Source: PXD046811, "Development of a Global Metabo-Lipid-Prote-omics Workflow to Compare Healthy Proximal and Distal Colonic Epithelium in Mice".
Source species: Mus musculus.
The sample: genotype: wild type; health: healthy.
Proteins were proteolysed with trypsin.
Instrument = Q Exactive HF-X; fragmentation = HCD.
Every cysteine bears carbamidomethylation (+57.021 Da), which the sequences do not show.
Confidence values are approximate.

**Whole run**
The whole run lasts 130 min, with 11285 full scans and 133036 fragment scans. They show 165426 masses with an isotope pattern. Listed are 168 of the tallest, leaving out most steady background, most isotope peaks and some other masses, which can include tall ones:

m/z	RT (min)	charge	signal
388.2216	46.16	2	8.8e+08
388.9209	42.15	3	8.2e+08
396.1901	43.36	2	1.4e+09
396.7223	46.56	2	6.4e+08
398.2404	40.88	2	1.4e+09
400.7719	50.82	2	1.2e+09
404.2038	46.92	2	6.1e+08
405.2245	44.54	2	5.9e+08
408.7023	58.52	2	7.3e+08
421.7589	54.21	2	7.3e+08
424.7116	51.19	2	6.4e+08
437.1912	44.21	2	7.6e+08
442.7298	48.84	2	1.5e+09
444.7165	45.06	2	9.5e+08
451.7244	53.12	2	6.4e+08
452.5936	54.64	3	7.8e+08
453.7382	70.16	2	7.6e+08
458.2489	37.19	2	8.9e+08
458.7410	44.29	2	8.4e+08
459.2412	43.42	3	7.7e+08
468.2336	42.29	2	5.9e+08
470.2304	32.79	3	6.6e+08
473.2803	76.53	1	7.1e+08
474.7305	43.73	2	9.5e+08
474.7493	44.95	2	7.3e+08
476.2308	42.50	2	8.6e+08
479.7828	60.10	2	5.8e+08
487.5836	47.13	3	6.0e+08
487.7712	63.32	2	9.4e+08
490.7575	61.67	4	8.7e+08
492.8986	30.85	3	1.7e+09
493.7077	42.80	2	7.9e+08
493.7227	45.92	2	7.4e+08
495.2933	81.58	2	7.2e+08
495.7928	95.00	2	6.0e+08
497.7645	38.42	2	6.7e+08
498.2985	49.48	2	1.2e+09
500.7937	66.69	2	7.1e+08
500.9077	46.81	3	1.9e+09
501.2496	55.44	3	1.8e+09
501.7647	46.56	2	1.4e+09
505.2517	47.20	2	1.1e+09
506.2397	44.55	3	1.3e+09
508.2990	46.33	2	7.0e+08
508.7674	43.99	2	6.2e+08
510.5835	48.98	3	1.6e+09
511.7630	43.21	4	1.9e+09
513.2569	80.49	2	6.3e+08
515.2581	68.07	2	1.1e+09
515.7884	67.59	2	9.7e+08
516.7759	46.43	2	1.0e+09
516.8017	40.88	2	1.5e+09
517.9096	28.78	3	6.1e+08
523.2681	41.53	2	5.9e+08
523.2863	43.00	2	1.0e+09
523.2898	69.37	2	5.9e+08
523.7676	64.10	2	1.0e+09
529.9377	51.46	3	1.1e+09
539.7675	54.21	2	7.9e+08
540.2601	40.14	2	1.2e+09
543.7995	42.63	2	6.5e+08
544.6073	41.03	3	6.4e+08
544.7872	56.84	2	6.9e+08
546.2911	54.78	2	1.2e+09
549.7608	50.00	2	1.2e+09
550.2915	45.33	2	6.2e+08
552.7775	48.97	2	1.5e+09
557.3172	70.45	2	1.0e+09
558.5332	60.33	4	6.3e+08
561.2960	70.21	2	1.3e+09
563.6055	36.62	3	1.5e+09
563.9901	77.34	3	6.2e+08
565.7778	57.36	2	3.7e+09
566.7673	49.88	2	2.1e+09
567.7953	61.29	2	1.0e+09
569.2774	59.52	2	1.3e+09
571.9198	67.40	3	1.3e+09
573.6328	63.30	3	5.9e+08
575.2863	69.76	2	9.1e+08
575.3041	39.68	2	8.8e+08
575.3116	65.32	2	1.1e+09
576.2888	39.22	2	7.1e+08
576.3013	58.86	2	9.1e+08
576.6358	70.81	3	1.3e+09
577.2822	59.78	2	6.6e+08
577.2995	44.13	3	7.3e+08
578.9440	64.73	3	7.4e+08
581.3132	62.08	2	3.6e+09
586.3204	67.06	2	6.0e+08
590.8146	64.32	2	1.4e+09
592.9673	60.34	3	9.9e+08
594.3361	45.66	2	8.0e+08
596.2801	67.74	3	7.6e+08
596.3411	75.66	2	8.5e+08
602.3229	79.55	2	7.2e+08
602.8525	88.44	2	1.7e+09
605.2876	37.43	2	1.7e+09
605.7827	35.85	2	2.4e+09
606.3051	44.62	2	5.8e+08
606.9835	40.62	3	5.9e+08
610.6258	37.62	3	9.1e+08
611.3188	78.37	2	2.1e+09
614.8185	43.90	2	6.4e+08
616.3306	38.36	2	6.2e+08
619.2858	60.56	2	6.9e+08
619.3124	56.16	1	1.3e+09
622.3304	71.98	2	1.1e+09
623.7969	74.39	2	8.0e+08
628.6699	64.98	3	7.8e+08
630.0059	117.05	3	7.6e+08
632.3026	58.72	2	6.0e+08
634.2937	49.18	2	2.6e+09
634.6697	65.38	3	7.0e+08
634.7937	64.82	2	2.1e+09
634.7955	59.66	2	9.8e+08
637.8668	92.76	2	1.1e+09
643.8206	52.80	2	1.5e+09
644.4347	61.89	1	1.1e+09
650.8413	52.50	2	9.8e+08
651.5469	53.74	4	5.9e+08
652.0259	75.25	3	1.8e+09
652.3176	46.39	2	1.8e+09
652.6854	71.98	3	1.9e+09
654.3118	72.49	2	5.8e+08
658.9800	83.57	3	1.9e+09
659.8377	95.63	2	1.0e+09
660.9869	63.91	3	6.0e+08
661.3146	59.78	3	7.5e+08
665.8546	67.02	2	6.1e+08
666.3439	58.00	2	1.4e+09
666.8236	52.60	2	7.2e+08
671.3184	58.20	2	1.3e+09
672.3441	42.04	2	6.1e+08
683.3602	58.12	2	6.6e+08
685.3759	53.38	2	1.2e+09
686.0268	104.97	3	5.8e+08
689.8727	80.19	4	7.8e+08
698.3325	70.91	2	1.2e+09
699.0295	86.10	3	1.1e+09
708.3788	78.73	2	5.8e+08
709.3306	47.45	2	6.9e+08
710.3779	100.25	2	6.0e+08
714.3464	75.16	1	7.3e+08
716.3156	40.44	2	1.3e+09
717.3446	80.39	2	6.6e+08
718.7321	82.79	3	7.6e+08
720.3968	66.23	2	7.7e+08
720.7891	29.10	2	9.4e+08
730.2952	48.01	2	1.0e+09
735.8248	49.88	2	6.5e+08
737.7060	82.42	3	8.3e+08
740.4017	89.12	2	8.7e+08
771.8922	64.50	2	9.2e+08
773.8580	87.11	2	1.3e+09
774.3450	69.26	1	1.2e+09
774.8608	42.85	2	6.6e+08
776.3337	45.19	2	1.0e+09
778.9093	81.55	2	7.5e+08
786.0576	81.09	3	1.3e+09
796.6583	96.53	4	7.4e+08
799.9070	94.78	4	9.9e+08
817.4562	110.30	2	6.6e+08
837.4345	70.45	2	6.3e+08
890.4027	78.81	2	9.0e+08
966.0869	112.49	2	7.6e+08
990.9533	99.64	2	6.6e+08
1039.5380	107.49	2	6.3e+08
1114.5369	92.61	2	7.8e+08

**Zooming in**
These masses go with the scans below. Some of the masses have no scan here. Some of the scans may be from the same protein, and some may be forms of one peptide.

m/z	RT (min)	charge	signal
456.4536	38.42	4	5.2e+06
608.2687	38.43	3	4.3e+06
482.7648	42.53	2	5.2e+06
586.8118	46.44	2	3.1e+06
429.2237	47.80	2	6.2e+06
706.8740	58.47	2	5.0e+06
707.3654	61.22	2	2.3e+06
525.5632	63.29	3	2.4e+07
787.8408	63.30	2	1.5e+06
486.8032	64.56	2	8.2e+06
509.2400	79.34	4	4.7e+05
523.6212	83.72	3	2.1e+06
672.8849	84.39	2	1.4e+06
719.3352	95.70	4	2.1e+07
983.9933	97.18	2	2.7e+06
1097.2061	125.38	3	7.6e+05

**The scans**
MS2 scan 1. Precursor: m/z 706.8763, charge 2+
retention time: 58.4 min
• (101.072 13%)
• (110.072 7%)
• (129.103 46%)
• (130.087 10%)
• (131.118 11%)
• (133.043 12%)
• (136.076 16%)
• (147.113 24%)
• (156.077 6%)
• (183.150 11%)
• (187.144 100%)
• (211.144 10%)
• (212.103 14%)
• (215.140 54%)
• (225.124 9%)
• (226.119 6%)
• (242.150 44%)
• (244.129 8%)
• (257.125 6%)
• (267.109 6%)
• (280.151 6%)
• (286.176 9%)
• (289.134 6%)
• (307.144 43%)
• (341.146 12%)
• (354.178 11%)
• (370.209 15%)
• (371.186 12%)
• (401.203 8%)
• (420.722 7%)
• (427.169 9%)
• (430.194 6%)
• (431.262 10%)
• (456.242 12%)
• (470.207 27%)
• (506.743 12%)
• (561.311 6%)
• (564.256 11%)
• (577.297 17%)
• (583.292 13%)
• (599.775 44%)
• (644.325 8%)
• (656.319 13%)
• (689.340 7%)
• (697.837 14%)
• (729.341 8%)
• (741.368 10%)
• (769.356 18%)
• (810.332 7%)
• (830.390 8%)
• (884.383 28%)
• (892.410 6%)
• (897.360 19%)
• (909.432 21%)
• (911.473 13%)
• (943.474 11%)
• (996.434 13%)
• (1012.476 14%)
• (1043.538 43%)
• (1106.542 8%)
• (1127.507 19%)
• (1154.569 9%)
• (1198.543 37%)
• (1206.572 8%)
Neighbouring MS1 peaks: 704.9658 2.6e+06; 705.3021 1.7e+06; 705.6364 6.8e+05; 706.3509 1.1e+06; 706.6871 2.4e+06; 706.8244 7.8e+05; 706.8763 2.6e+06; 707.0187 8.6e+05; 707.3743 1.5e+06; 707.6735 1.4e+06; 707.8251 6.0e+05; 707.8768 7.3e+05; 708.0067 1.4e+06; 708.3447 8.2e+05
Sequence: LQQPDTEAVLNGK (0.90)
Peak labels: 129.103: y1-H2O, 242.150: b2, 1043.538: y10, 147.113: y1, 577.297: y11-H2O^2+, 370.209: b3, 101.072: Q immonium, 431.262: y4, 130.087: y1-NH3, 225.124: b2-NH3, 1154.569: y11-NH3

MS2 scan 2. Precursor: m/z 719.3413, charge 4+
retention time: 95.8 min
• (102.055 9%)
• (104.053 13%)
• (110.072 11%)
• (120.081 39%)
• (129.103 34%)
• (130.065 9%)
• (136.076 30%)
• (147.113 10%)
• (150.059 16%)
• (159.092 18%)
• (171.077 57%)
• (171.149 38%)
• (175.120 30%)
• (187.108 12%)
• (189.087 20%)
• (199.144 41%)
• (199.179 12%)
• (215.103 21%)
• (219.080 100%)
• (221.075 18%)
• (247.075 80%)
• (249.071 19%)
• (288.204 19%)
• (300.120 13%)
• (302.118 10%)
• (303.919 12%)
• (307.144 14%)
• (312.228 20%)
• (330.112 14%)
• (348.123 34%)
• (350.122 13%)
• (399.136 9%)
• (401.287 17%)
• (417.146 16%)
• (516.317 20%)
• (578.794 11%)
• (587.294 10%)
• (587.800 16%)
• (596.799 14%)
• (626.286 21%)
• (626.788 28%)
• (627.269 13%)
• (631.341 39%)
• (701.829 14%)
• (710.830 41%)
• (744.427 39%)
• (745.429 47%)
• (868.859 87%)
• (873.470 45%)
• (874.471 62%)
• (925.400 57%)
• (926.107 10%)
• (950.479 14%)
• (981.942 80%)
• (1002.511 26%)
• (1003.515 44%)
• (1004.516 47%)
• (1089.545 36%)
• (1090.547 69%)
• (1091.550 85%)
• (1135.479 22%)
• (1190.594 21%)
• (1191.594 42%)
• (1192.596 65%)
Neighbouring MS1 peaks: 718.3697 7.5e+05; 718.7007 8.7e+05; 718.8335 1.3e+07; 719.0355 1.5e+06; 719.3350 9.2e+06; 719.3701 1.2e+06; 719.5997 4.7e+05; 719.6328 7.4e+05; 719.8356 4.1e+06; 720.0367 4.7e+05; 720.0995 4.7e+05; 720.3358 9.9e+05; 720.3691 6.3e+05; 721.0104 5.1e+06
Sequence: not identified

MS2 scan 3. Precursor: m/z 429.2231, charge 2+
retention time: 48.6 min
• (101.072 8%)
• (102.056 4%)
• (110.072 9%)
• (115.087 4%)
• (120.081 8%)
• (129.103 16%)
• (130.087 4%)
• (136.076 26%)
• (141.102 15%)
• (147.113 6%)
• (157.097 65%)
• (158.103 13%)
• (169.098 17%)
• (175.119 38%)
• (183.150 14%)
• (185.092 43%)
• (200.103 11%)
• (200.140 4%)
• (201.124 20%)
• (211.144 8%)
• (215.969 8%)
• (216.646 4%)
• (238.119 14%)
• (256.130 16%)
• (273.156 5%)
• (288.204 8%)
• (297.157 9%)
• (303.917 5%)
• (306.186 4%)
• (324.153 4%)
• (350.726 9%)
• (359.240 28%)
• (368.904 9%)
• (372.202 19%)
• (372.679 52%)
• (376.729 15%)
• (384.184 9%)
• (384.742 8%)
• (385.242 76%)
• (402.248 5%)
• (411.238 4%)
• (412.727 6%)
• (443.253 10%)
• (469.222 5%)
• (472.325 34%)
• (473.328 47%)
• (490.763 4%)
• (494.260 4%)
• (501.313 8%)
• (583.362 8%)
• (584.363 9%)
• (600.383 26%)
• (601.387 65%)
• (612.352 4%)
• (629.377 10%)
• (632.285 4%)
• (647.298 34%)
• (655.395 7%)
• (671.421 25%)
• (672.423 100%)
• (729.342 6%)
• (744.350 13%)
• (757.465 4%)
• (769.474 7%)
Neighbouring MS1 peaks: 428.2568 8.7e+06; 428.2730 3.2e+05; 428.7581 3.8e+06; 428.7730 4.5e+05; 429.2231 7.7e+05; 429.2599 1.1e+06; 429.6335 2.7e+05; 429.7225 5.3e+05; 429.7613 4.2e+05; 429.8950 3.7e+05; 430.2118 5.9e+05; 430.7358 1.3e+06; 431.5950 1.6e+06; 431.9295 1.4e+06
Sequence: IPPCGWK (0.90)
Peak labels: 372.679: y6^2+, 647.298: y5, 372.202: y3-H2O, 129.103: y1-H2O, 183.150: a2, 744.350: y6, 211.144: b2, 147.113: y1, 130.087: y1-NH3, 324.153: y5^2+

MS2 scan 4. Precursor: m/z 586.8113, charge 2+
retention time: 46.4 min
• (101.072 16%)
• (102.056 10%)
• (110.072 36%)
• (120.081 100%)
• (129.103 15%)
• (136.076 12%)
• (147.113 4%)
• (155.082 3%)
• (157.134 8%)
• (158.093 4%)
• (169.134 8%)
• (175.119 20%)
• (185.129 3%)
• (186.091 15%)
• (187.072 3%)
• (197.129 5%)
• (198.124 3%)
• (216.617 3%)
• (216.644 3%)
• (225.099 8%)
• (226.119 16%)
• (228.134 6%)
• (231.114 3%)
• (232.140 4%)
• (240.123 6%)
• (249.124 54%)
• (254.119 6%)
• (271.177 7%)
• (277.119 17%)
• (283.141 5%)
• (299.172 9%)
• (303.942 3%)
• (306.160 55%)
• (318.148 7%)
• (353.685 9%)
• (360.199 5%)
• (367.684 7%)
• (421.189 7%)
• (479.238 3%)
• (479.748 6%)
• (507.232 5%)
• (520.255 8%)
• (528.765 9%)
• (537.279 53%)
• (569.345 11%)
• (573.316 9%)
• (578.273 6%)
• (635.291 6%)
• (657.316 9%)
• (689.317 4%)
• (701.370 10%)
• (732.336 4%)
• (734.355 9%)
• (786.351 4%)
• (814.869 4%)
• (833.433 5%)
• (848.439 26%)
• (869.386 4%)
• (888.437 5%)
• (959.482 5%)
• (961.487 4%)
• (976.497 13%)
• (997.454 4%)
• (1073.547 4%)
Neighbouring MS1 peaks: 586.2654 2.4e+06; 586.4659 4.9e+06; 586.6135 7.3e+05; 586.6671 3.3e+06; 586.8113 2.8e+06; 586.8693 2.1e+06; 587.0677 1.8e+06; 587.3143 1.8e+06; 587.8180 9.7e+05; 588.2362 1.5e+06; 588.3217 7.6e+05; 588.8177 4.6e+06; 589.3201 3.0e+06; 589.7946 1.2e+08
Sequence: VPQFQNVQGR (0.99)
Peak labels: 120.081: F immonium, 537.279: y9^2+, 848.439: y7, 175.119: y1, 101.072: Q immonium, 976.497: y8, 701.370: y6, 528.765: y9-NH3^2+, 573.316: y5, 169.134: a2, 197.129: b2, 360.199: y3, 232.140: y2, 1073.547: y9, 158.093: y1-NH3

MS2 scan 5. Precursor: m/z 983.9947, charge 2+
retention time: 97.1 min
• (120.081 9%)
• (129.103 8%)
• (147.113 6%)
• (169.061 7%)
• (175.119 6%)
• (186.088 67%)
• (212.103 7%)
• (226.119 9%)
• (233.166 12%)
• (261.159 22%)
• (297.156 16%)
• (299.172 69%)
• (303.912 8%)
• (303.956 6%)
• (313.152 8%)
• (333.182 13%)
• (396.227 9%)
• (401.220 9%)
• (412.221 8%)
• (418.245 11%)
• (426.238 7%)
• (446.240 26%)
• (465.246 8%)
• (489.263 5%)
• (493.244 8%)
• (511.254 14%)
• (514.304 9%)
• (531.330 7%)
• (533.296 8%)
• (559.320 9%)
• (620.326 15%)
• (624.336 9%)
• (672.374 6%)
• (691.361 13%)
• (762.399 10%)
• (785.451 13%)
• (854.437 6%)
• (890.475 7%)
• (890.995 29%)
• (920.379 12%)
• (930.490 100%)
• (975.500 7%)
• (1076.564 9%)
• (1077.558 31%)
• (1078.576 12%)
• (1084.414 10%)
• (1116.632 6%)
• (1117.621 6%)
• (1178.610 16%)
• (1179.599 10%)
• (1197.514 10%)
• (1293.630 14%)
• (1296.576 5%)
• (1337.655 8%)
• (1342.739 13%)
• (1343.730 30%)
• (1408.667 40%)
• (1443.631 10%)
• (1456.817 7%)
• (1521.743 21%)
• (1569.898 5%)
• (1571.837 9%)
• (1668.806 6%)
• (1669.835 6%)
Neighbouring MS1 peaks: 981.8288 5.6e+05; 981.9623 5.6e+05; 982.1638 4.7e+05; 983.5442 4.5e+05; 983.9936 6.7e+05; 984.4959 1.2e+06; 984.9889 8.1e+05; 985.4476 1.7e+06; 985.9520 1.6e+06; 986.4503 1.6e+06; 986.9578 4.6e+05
Sequence: GQLFIDDTFPAAASSIGEK (0.99)
Peak labels: 930.490: y10, 299.172: b3, 186.088: b2, 1408.667: y14, 1077.558: y11, 446.240: b4, 261.159: internal LF, 1521.743: b15, 1178.610: y12, 620.326: y6, 1293.630: y13, 691.361: y7, 333.182: y3, 233.166: internal LF-CO, 418.245: a4, 762.399: y8, 559.320: b5, 120.081: F immonium, 129.103: y1-H2O, 533.296: y5, 169.061: b2-NH3, 531.330: a5, 147.113: y1, 1668.806: y16

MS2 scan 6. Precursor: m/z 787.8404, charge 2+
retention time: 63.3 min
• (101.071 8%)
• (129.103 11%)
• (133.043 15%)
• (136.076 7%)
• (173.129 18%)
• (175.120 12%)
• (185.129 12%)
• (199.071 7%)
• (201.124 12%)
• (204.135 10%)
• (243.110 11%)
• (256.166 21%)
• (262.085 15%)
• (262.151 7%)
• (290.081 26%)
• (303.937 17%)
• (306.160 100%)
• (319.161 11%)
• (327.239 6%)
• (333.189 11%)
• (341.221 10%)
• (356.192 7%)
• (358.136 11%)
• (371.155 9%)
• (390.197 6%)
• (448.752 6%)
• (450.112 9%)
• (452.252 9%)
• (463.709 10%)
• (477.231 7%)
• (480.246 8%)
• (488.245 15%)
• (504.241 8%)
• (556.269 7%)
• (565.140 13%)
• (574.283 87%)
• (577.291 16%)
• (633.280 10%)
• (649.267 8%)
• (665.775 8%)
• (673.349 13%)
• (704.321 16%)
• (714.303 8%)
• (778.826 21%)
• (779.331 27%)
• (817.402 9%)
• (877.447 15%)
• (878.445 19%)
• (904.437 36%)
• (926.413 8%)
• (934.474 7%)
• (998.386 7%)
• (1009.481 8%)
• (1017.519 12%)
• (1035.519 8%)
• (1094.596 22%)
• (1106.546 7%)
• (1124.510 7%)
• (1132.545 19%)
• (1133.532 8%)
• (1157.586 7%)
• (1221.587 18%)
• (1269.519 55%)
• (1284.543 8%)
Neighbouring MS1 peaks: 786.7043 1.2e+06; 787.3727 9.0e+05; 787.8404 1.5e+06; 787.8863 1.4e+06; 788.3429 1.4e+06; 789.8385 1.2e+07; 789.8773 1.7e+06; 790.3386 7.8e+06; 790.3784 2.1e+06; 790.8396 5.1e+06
Sequence: FPAMSDAYDRDMR (0.99)
Peak labels: 306.160: y2, 1269.519: b11, 779.331: prec-NH3^2+, 778.826: prec-H2O^2+, 577.291: y4, 175.120: y1, 463.709: y7^2+, 926.413: y7, 714.303: y12^2+, 665.775: y11^2+, 649.267: b6, 136.076: Y immonium, 998.386: b9
Likely interfering peptide: CECDMGFVPSADGK (2+, m/z 786.81): 204.135: y2, 290.081: b2, 319.161: y3, 390.197: y4, 450.112: b3, 477.231: y5, 565.140: b4, 574.283: y6, 673.349: y7

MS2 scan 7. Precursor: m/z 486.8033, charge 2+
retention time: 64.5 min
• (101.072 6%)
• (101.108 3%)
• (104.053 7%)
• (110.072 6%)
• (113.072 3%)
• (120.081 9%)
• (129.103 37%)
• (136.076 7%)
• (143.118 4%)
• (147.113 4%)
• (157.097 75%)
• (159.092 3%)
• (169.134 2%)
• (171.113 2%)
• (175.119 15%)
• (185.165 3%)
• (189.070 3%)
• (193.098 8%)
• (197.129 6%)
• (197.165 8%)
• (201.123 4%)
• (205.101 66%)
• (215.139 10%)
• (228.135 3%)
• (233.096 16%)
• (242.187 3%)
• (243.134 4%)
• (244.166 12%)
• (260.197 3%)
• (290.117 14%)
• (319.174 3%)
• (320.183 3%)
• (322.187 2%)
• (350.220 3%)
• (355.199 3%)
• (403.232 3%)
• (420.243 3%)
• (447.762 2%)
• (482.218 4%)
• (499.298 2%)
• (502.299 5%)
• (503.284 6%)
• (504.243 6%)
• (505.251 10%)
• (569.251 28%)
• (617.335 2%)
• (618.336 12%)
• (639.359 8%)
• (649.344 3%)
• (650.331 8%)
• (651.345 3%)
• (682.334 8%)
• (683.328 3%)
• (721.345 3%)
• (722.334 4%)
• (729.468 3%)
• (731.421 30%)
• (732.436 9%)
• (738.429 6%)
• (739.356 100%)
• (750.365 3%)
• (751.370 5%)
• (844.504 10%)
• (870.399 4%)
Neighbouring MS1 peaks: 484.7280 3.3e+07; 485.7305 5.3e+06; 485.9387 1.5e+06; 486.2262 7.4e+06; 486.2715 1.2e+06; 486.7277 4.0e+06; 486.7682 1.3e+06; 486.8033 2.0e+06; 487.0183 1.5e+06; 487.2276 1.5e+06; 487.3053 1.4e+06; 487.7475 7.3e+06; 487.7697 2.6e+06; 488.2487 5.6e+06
Sequence: KILLWSGR (0.90)
Peak labels: 731.421: y6, 175.119: y1, 618.336: y5, 844.504: y7, 505.251: y4, 242.187: b2, 319.174: y3, 101.108: a1, 159.092: W immonium

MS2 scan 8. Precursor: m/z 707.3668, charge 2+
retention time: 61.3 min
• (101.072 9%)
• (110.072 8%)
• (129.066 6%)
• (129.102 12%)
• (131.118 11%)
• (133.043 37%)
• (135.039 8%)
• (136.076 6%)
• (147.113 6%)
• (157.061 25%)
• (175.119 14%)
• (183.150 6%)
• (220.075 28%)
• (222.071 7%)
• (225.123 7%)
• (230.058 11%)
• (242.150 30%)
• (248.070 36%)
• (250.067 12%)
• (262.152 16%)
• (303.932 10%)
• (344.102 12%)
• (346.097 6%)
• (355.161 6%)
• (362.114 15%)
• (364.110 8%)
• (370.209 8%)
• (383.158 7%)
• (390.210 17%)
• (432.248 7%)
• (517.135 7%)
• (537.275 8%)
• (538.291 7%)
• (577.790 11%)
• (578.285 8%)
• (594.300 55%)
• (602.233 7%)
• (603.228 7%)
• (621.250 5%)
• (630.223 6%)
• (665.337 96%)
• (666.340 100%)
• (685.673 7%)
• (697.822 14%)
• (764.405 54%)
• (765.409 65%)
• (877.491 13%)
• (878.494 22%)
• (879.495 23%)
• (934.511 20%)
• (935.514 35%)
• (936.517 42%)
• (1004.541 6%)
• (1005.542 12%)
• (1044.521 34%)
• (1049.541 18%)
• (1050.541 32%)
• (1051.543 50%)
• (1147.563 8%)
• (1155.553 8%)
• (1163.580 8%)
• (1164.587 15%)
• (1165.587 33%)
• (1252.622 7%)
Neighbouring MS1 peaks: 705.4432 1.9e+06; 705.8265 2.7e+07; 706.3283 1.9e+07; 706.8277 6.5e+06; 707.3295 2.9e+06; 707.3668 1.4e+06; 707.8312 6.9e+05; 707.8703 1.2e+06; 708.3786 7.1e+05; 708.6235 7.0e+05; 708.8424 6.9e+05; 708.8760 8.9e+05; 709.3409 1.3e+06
Sequence: LQQPDTEAVLN[+0.9840]GK (0.35)
Peak labels: 1044.521: y10, 242.150: b2, 129.102: y1-H2O, 577.790: y11-H2O^2+, 101.072: Q immonium, 578.285: y11-NH3^2+, 370.209: b3, 1155.553: y11-NH3, 432.248: y4, 225.123: b2-NH3, 147.113: y1

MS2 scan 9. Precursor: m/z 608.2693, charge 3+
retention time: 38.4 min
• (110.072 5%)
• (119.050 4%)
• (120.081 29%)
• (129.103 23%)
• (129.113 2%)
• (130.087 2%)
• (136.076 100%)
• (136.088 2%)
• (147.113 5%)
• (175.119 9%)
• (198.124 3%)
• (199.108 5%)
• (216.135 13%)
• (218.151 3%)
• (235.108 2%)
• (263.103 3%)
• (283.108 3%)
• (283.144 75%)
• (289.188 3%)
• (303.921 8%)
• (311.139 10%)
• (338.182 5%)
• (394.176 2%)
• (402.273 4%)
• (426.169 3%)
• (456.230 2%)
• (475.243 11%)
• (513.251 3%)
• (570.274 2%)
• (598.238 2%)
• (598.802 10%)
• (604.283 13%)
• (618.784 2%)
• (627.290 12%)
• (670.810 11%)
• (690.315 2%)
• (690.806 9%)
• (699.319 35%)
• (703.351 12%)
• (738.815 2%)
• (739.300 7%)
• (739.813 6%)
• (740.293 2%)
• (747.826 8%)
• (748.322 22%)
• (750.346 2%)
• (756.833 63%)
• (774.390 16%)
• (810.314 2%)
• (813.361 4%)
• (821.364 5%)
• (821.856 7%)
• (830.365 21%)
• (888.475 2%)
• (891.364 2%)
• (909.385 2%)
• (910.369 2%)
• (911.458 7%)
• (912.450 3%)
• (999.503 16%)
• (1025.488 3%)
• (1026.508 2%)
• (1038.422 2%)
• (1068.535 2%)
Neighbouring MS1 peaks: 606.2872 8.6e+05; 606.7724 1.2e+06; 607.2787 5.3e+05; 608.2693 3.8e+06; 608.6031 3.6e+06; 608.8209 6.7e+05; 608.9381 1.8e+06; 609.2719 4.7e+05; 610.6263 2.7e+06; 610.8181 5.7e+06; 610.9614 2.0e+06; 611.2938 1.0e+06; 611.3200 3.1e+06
Sequence: YFDGSGGNNHAVEHYR (0.99)
Peak labels: 136.076: Y immonium, 283.144: a2, 756.833: y14^2+, 699.319: y13^2+, 120.081: F immonium, 748.322: y14-NH3^2+, 830.365: y15^2+, 774.390: y6, 604.283: y4, 627.290: y11^2+, 703.351: y5, 475.243: y3, 670.810: y12^2+, 311.139: b2, 175.119: y1, 690.806: y13-NH3^2+, 747.826: y14-H2O^2+, 821.856: y15-NH3^2+, 911.458: y7, 110.072: H immonium, 338.182: y2, 821.364: y15-H2O^2+, 263.103: internal FD, 1025.488: y8, 513.251: y8^2+, 426.169: b3, 456.230: y7^2+, 690.315: y13-H2O^2+, 129.113: R immonium, 235.108: internal FD-CO, 570.274: y9^2+, 618.784: y11-NH3^2+

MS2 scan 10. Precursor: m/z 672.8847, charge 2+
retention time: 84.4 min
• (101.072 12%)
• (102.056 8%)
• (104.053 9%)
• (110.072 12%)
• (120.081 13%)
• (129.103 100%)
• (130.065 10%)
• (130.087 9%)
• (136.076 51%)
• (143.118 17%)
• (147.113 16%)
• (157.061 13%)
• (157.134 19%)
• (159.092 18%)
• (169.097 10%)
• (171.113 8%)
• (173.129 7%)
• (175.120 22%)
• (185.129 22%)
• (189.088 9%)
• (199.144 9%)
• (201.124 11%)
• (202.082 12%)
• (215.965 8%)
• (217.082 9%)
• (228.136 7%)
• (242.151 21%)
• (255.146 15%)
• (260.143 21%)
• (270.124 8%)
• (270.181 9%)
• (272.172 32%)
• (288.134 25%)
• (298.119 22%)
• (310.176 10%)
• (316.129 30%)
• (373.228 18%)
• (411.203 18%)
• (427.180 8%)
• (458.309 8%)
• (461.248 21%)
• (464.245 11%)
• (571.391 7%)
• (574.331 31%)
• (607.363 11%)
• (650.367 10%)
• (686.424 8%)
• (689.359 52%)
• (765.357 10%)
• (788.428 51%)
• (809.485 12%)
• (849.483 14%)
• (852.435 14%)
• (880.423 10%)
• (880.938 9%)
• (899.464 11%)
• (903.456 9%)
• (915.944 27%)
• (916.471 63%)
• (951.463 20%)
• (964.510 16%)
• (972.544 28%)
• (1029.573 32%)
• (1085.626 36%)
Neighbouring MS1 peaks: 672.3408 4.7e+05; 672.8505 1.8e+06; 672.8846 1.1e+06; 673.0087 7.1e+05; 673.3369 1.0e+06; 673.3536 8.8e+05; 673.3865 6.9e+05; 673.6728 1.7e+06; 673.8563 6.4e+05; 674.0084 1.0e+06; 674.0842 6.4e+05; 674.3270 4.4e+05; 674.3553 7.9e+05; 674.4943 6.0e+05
Sequence: MKLYSLSVLYK (0.99)
Peak labels: 129.103: y1-H2O, 136.076: Y immonium, 1085.626: y9, 972.544: y8, 260.143: b2, 373.228: b3, 147.113: y1, 809.485: y7, 607.363: y10^2+, 310.176: y2, 104.053: M immonium, 130.087: y1-NH3
Likely interfering peptide: EWLQVDLGTQR (2+, m/z 672.85): 175.120: y1, 316.129: b2, 461.248: y4, 574.331: y5, 689.359: y6, 788.428: y7, 1029.573: y9

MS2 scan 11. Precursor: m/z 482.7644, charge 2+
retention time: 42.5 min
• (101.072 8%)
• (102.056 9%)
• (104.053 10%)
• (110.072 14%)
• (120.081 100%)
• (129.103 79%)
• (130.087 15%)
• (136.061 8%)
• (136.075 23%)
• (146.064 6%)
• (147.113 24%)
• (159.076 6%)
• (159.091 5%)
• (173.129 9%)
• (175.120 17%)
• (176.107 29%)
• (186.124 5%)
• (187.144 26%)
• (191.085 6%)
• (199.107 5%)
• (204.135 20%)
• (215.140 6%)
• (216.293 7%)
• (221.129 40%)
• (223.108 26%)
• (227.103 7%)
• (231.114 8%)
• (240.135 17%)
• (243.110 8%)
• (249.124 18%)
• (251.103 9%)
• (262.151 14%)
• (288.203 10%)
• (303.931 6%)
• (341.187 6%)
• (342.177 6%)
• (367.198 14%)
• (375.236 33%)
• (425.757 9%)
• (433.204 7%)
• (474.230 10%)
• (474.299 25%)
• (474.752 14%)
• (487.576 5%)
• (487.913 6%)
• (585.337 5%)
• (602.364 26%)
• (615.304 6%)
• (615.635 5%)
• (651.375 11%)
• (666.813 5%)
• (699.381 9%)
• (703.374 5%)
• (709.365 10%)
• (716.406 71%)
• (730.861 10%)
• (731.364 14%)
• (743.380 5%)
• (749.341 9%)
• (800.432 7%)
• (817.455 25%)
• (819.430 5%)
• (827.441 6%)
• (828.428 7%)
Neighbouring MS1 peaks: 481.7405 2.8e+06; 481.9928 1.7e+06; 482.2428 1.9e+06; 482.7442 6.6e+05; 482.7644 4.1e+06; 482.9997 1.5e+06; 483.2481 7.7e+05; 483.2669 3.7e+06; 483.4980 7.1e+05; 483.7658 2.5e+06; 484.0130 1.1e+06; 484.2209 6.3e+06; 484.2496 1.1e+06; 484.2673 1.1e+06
Sequence: FTNQVISR (0.99)
Peak labels: 120.081: F immonium, 716.406: y6, 221.129: a2, 375.236: y3, 602.364: y5, 817.455: y7, 474.299: y4, 249.124: b2, 175.120: y1, 262.151: y2, 699.381: y6-NH3, 243.110: internal NQ, 231.114: b2-H2O, 101.072: Q immonium, 800.432: y7-NH3, 342.177: internal NQV, 585.337: y5-NH3, 703.374: b6

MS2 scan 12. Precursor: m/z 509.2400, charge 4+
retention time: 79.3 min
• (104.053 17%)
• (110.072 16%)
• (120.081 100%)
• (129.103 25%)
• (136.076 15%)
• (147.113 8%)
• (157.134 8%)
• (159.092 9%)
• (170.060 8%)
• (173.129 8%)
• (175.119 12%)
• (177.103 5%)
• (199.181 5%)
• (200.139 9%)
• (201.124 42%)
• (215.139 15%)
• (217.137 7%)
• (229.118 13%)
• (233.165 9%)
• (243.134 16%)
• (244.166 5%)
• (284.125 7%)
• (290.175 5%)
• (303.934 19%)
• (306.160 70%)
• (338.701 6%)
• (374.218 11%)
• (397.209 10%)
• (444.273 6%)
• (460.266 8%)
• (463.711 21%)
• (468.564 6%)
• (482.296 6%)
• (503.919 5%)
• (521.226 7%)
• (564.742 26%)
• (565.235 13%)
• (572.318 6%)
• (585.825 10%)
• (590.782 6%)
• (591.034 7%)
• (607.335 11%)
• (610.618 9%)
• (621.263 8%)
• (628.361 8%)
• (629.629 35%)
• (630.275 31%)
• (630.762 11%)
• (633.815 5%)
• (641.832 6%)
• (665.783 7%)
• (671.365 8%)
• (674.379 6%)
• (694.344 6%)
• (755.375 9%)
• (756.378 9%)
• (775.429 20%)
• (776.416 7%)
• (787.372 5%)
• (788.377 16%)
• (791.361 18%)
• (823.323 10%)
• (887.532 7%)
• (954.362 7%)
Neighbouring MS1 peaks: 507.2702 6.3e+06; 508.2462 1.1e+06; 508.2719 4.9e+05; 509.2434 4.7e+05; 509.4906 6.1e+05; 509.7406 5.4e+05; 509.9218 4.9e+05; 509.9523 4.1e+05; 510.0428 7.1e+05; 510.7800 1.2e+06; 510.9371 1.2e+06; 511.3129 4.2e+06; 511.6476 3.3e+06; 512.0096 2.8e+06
Against scan 6, the neutral mass is about 459.26 Da heavier. Shared peaks include scan 6's y1, y2, y7^2+ and y11^2+.
Sequence: FGVRFPAMSDAYDRDMR (0.99)
Peak labels: 120.081: F immonium, 306.160: y2, 629.629: y16^3+, 564.742: y9^2+, 463.711: y7^2+, 775.429: b7, 104.053: M immonium, 136.076: Y immonium, 175.119: y1, 607.335: b5, 610.618: y15^3+, 460.266: b4, 621.263: y10-H2O^2+, 521.226: y8^2+, 665.783: y11^2+, 177.103: a2

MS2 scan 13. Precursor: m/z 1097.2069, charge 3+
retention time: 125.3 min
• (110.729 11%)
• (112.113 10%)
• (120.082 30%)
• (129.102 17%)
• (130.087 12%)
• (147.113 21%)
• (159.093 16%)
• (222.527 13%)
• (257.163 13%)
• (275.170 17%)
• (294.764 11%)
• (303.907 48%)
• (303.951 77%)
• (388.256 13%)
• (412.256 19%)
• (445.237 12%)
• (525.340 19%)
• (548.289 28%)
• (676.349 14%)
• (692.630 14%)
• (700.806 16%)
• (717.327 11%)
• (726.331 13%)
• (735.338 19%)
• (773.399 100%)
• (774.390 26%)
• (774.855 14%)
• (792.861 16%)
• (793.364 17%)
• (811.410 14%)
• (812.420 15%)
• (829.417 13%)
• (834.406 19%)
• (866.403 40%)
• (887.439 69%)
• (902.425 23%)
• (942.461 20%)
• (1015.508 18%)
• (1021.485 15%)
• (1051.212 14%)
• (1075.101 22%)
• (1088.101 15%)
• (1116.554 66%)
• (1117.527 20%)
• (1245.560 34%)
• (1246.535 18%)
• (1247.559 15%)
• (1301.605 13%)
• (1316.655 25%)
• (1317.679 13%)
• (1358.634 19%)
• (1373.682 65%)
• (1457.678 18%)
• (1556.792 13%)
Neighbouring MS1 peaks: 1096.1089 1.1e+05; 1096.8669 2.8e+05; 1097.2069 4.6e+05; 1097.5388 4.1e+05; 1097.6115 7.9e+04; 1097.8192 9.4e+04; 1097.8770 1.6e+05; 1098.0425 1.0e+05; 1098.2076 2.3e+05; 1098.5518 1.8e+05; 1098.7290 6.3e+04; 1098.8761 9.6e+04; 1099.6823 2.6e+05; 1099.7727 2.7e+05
Sequence: FDIHQGIAGDCWFLAALGSLTQNPQCLQK via the M+1 peak (0.99)
Peak labels: 773.399: y6, 887.439: y7, 1116.554: y9, 1373.682: y12, 866.403: b15^2+, 120.082: F immonium, 548.289: y4, 1316.655: y11, 147.113: y1, 1015.508: y8, 275.170: y2, 129.102: y1-H2O, 700.806: b12^2+, 159.093: W immonium, 1021.485: b19-H2O^2+, 812.420: b7 isotope, 676.349: y5, 811.410: b7, 257.163: y2-H2O, 388.256: y3, 130.087: y1-NH3

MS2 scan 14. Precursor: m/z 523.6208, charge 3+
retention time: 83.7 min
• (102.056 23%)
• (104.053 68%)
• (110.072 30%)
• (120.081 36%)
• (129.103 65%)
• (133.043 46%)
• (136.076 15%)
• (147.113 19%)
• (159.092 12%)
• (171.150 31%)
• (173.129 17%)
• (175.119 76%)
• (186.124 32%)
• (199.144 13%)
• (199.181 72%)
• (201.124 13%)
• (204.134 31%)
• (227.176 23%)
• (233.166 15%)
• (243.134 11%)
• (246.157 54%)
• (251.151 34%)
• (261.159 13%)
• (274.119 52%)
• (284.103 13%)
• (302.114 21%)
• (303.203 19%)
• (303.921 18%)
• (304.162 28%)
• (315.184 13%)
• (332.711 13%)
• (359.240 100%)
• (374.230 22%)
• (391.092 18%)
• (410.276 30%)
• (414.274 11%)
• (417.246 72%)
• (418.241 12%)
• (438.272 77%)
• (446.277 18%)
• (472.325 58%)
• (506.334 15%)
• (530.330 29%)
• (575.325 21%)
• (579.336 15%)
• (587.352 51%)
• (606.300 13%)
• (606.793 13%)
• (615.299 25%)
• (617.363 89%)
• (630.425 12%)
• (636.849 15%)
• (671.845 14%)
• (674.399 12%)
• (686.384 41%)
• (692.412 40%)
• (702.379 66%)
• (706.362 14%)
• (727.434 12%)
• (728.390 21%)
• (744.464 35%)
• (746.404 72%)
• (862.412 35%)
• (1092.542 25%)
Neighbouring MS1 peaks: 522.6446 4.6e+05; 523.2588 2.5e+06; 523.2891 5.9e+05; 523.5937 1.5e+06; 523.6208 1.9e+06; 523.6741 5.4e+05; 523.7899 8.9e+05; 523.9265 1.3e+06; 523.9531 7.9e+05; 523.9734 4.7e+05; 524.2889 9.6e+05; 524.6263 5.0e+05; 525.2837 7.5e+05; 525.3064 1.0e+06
Sequence: IILHNTMESLLER (0.99)
Peak labels: 617.363: y5, 175.119: y1, 746.404: y6, 417.246: y3, 199.181: a2, 104.053: M immonium, 692.412: b6, 110.072: H immonium, 530.330: y4, 304.162: y2, 615.299: y10^2+, 1092.542: y9, 102.056: E immonium, 227.176: b2, 728.390: y12^2+, 671.845: y11^2+, 606.300: y10-H2O^2+, 606.793: y10-NH3^2+, 674.399: b6-H2O
Likely interfering peptide: GKFLEMCDDLLAR (3+, m/z 523.26): 186.124: b2, 246.157: y2, 359.240: y3, 446.277: b4, 472.325: y4, 587.352: y5, 702.379: y6, 706.362: b6, 862.412: y7

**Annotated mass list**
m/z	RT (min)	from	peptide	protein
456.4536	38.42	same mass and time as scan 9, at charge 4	YFDGSGGNNHAVEHYR	Usp5
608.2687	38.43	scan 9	YFDGSGGNNHAVEHYR	Usp5
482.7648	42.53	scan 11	FTNQVISR	Capn13
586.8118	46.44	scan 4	VPQFQNVQGR	Capn13
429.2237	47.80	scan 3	IPPCGWK	Usp5
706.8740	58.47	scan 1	LQQPDTEAVLNGK	Clns1a
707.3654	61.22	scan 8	LQQPDTEAVLN[+0.9840]GK (only a guess)	Clns1a, if the peptide is right
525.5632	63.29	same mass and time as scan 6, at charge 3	FPAMSDAYDRDMR	Pnp
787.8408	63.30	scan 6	FPAMSDAYDRDMR	Pnp
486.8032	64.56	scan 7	KILLWSGR	Fam162a
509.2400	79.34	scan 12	FGVRFPAMSDAYDRDMR	Pnp
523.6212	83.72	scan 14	IILHNTMESLLER	Ykt6
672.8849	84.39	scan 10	MKLYSLSVLYK	Ykt6
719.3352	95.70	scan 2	not assigned	-
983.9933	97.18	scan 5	GQLFIDDTFPAAASSIGEK	Capn13
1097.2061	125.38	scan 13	FDIHQGIAGDCWFLAALGSLTQNPQCLQK via the M+1 peak	Capn13

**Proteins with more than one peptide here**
- Scans 3 and 9: 2 peptides of Ubiquitin carboxyl-terminal hydrolase 5 (Usp5, P56399). These scans cover residues 192-198 and 223-238 of its 858 residues.
- Scans 4, 5, 11 and 13: 4 peptides of Calpain-13 (Capn13, Q3UW68). These scans cover residues 28-46, 81-109, 348-355 and 407-416 of its 665 residues.
- Scans 6 and 12: 2 peptides of Purine nucleoside phosphorylase (Pnp, P23492). These scans cover residues 155-171 of its 289 residues.
- Scans 10 and 14: 2 peptides of Synaptobrevin homolog YKT6 (Ykt6, Q9CQW1). These scans cover residues 1-11 and 151-163 of its 198 residues.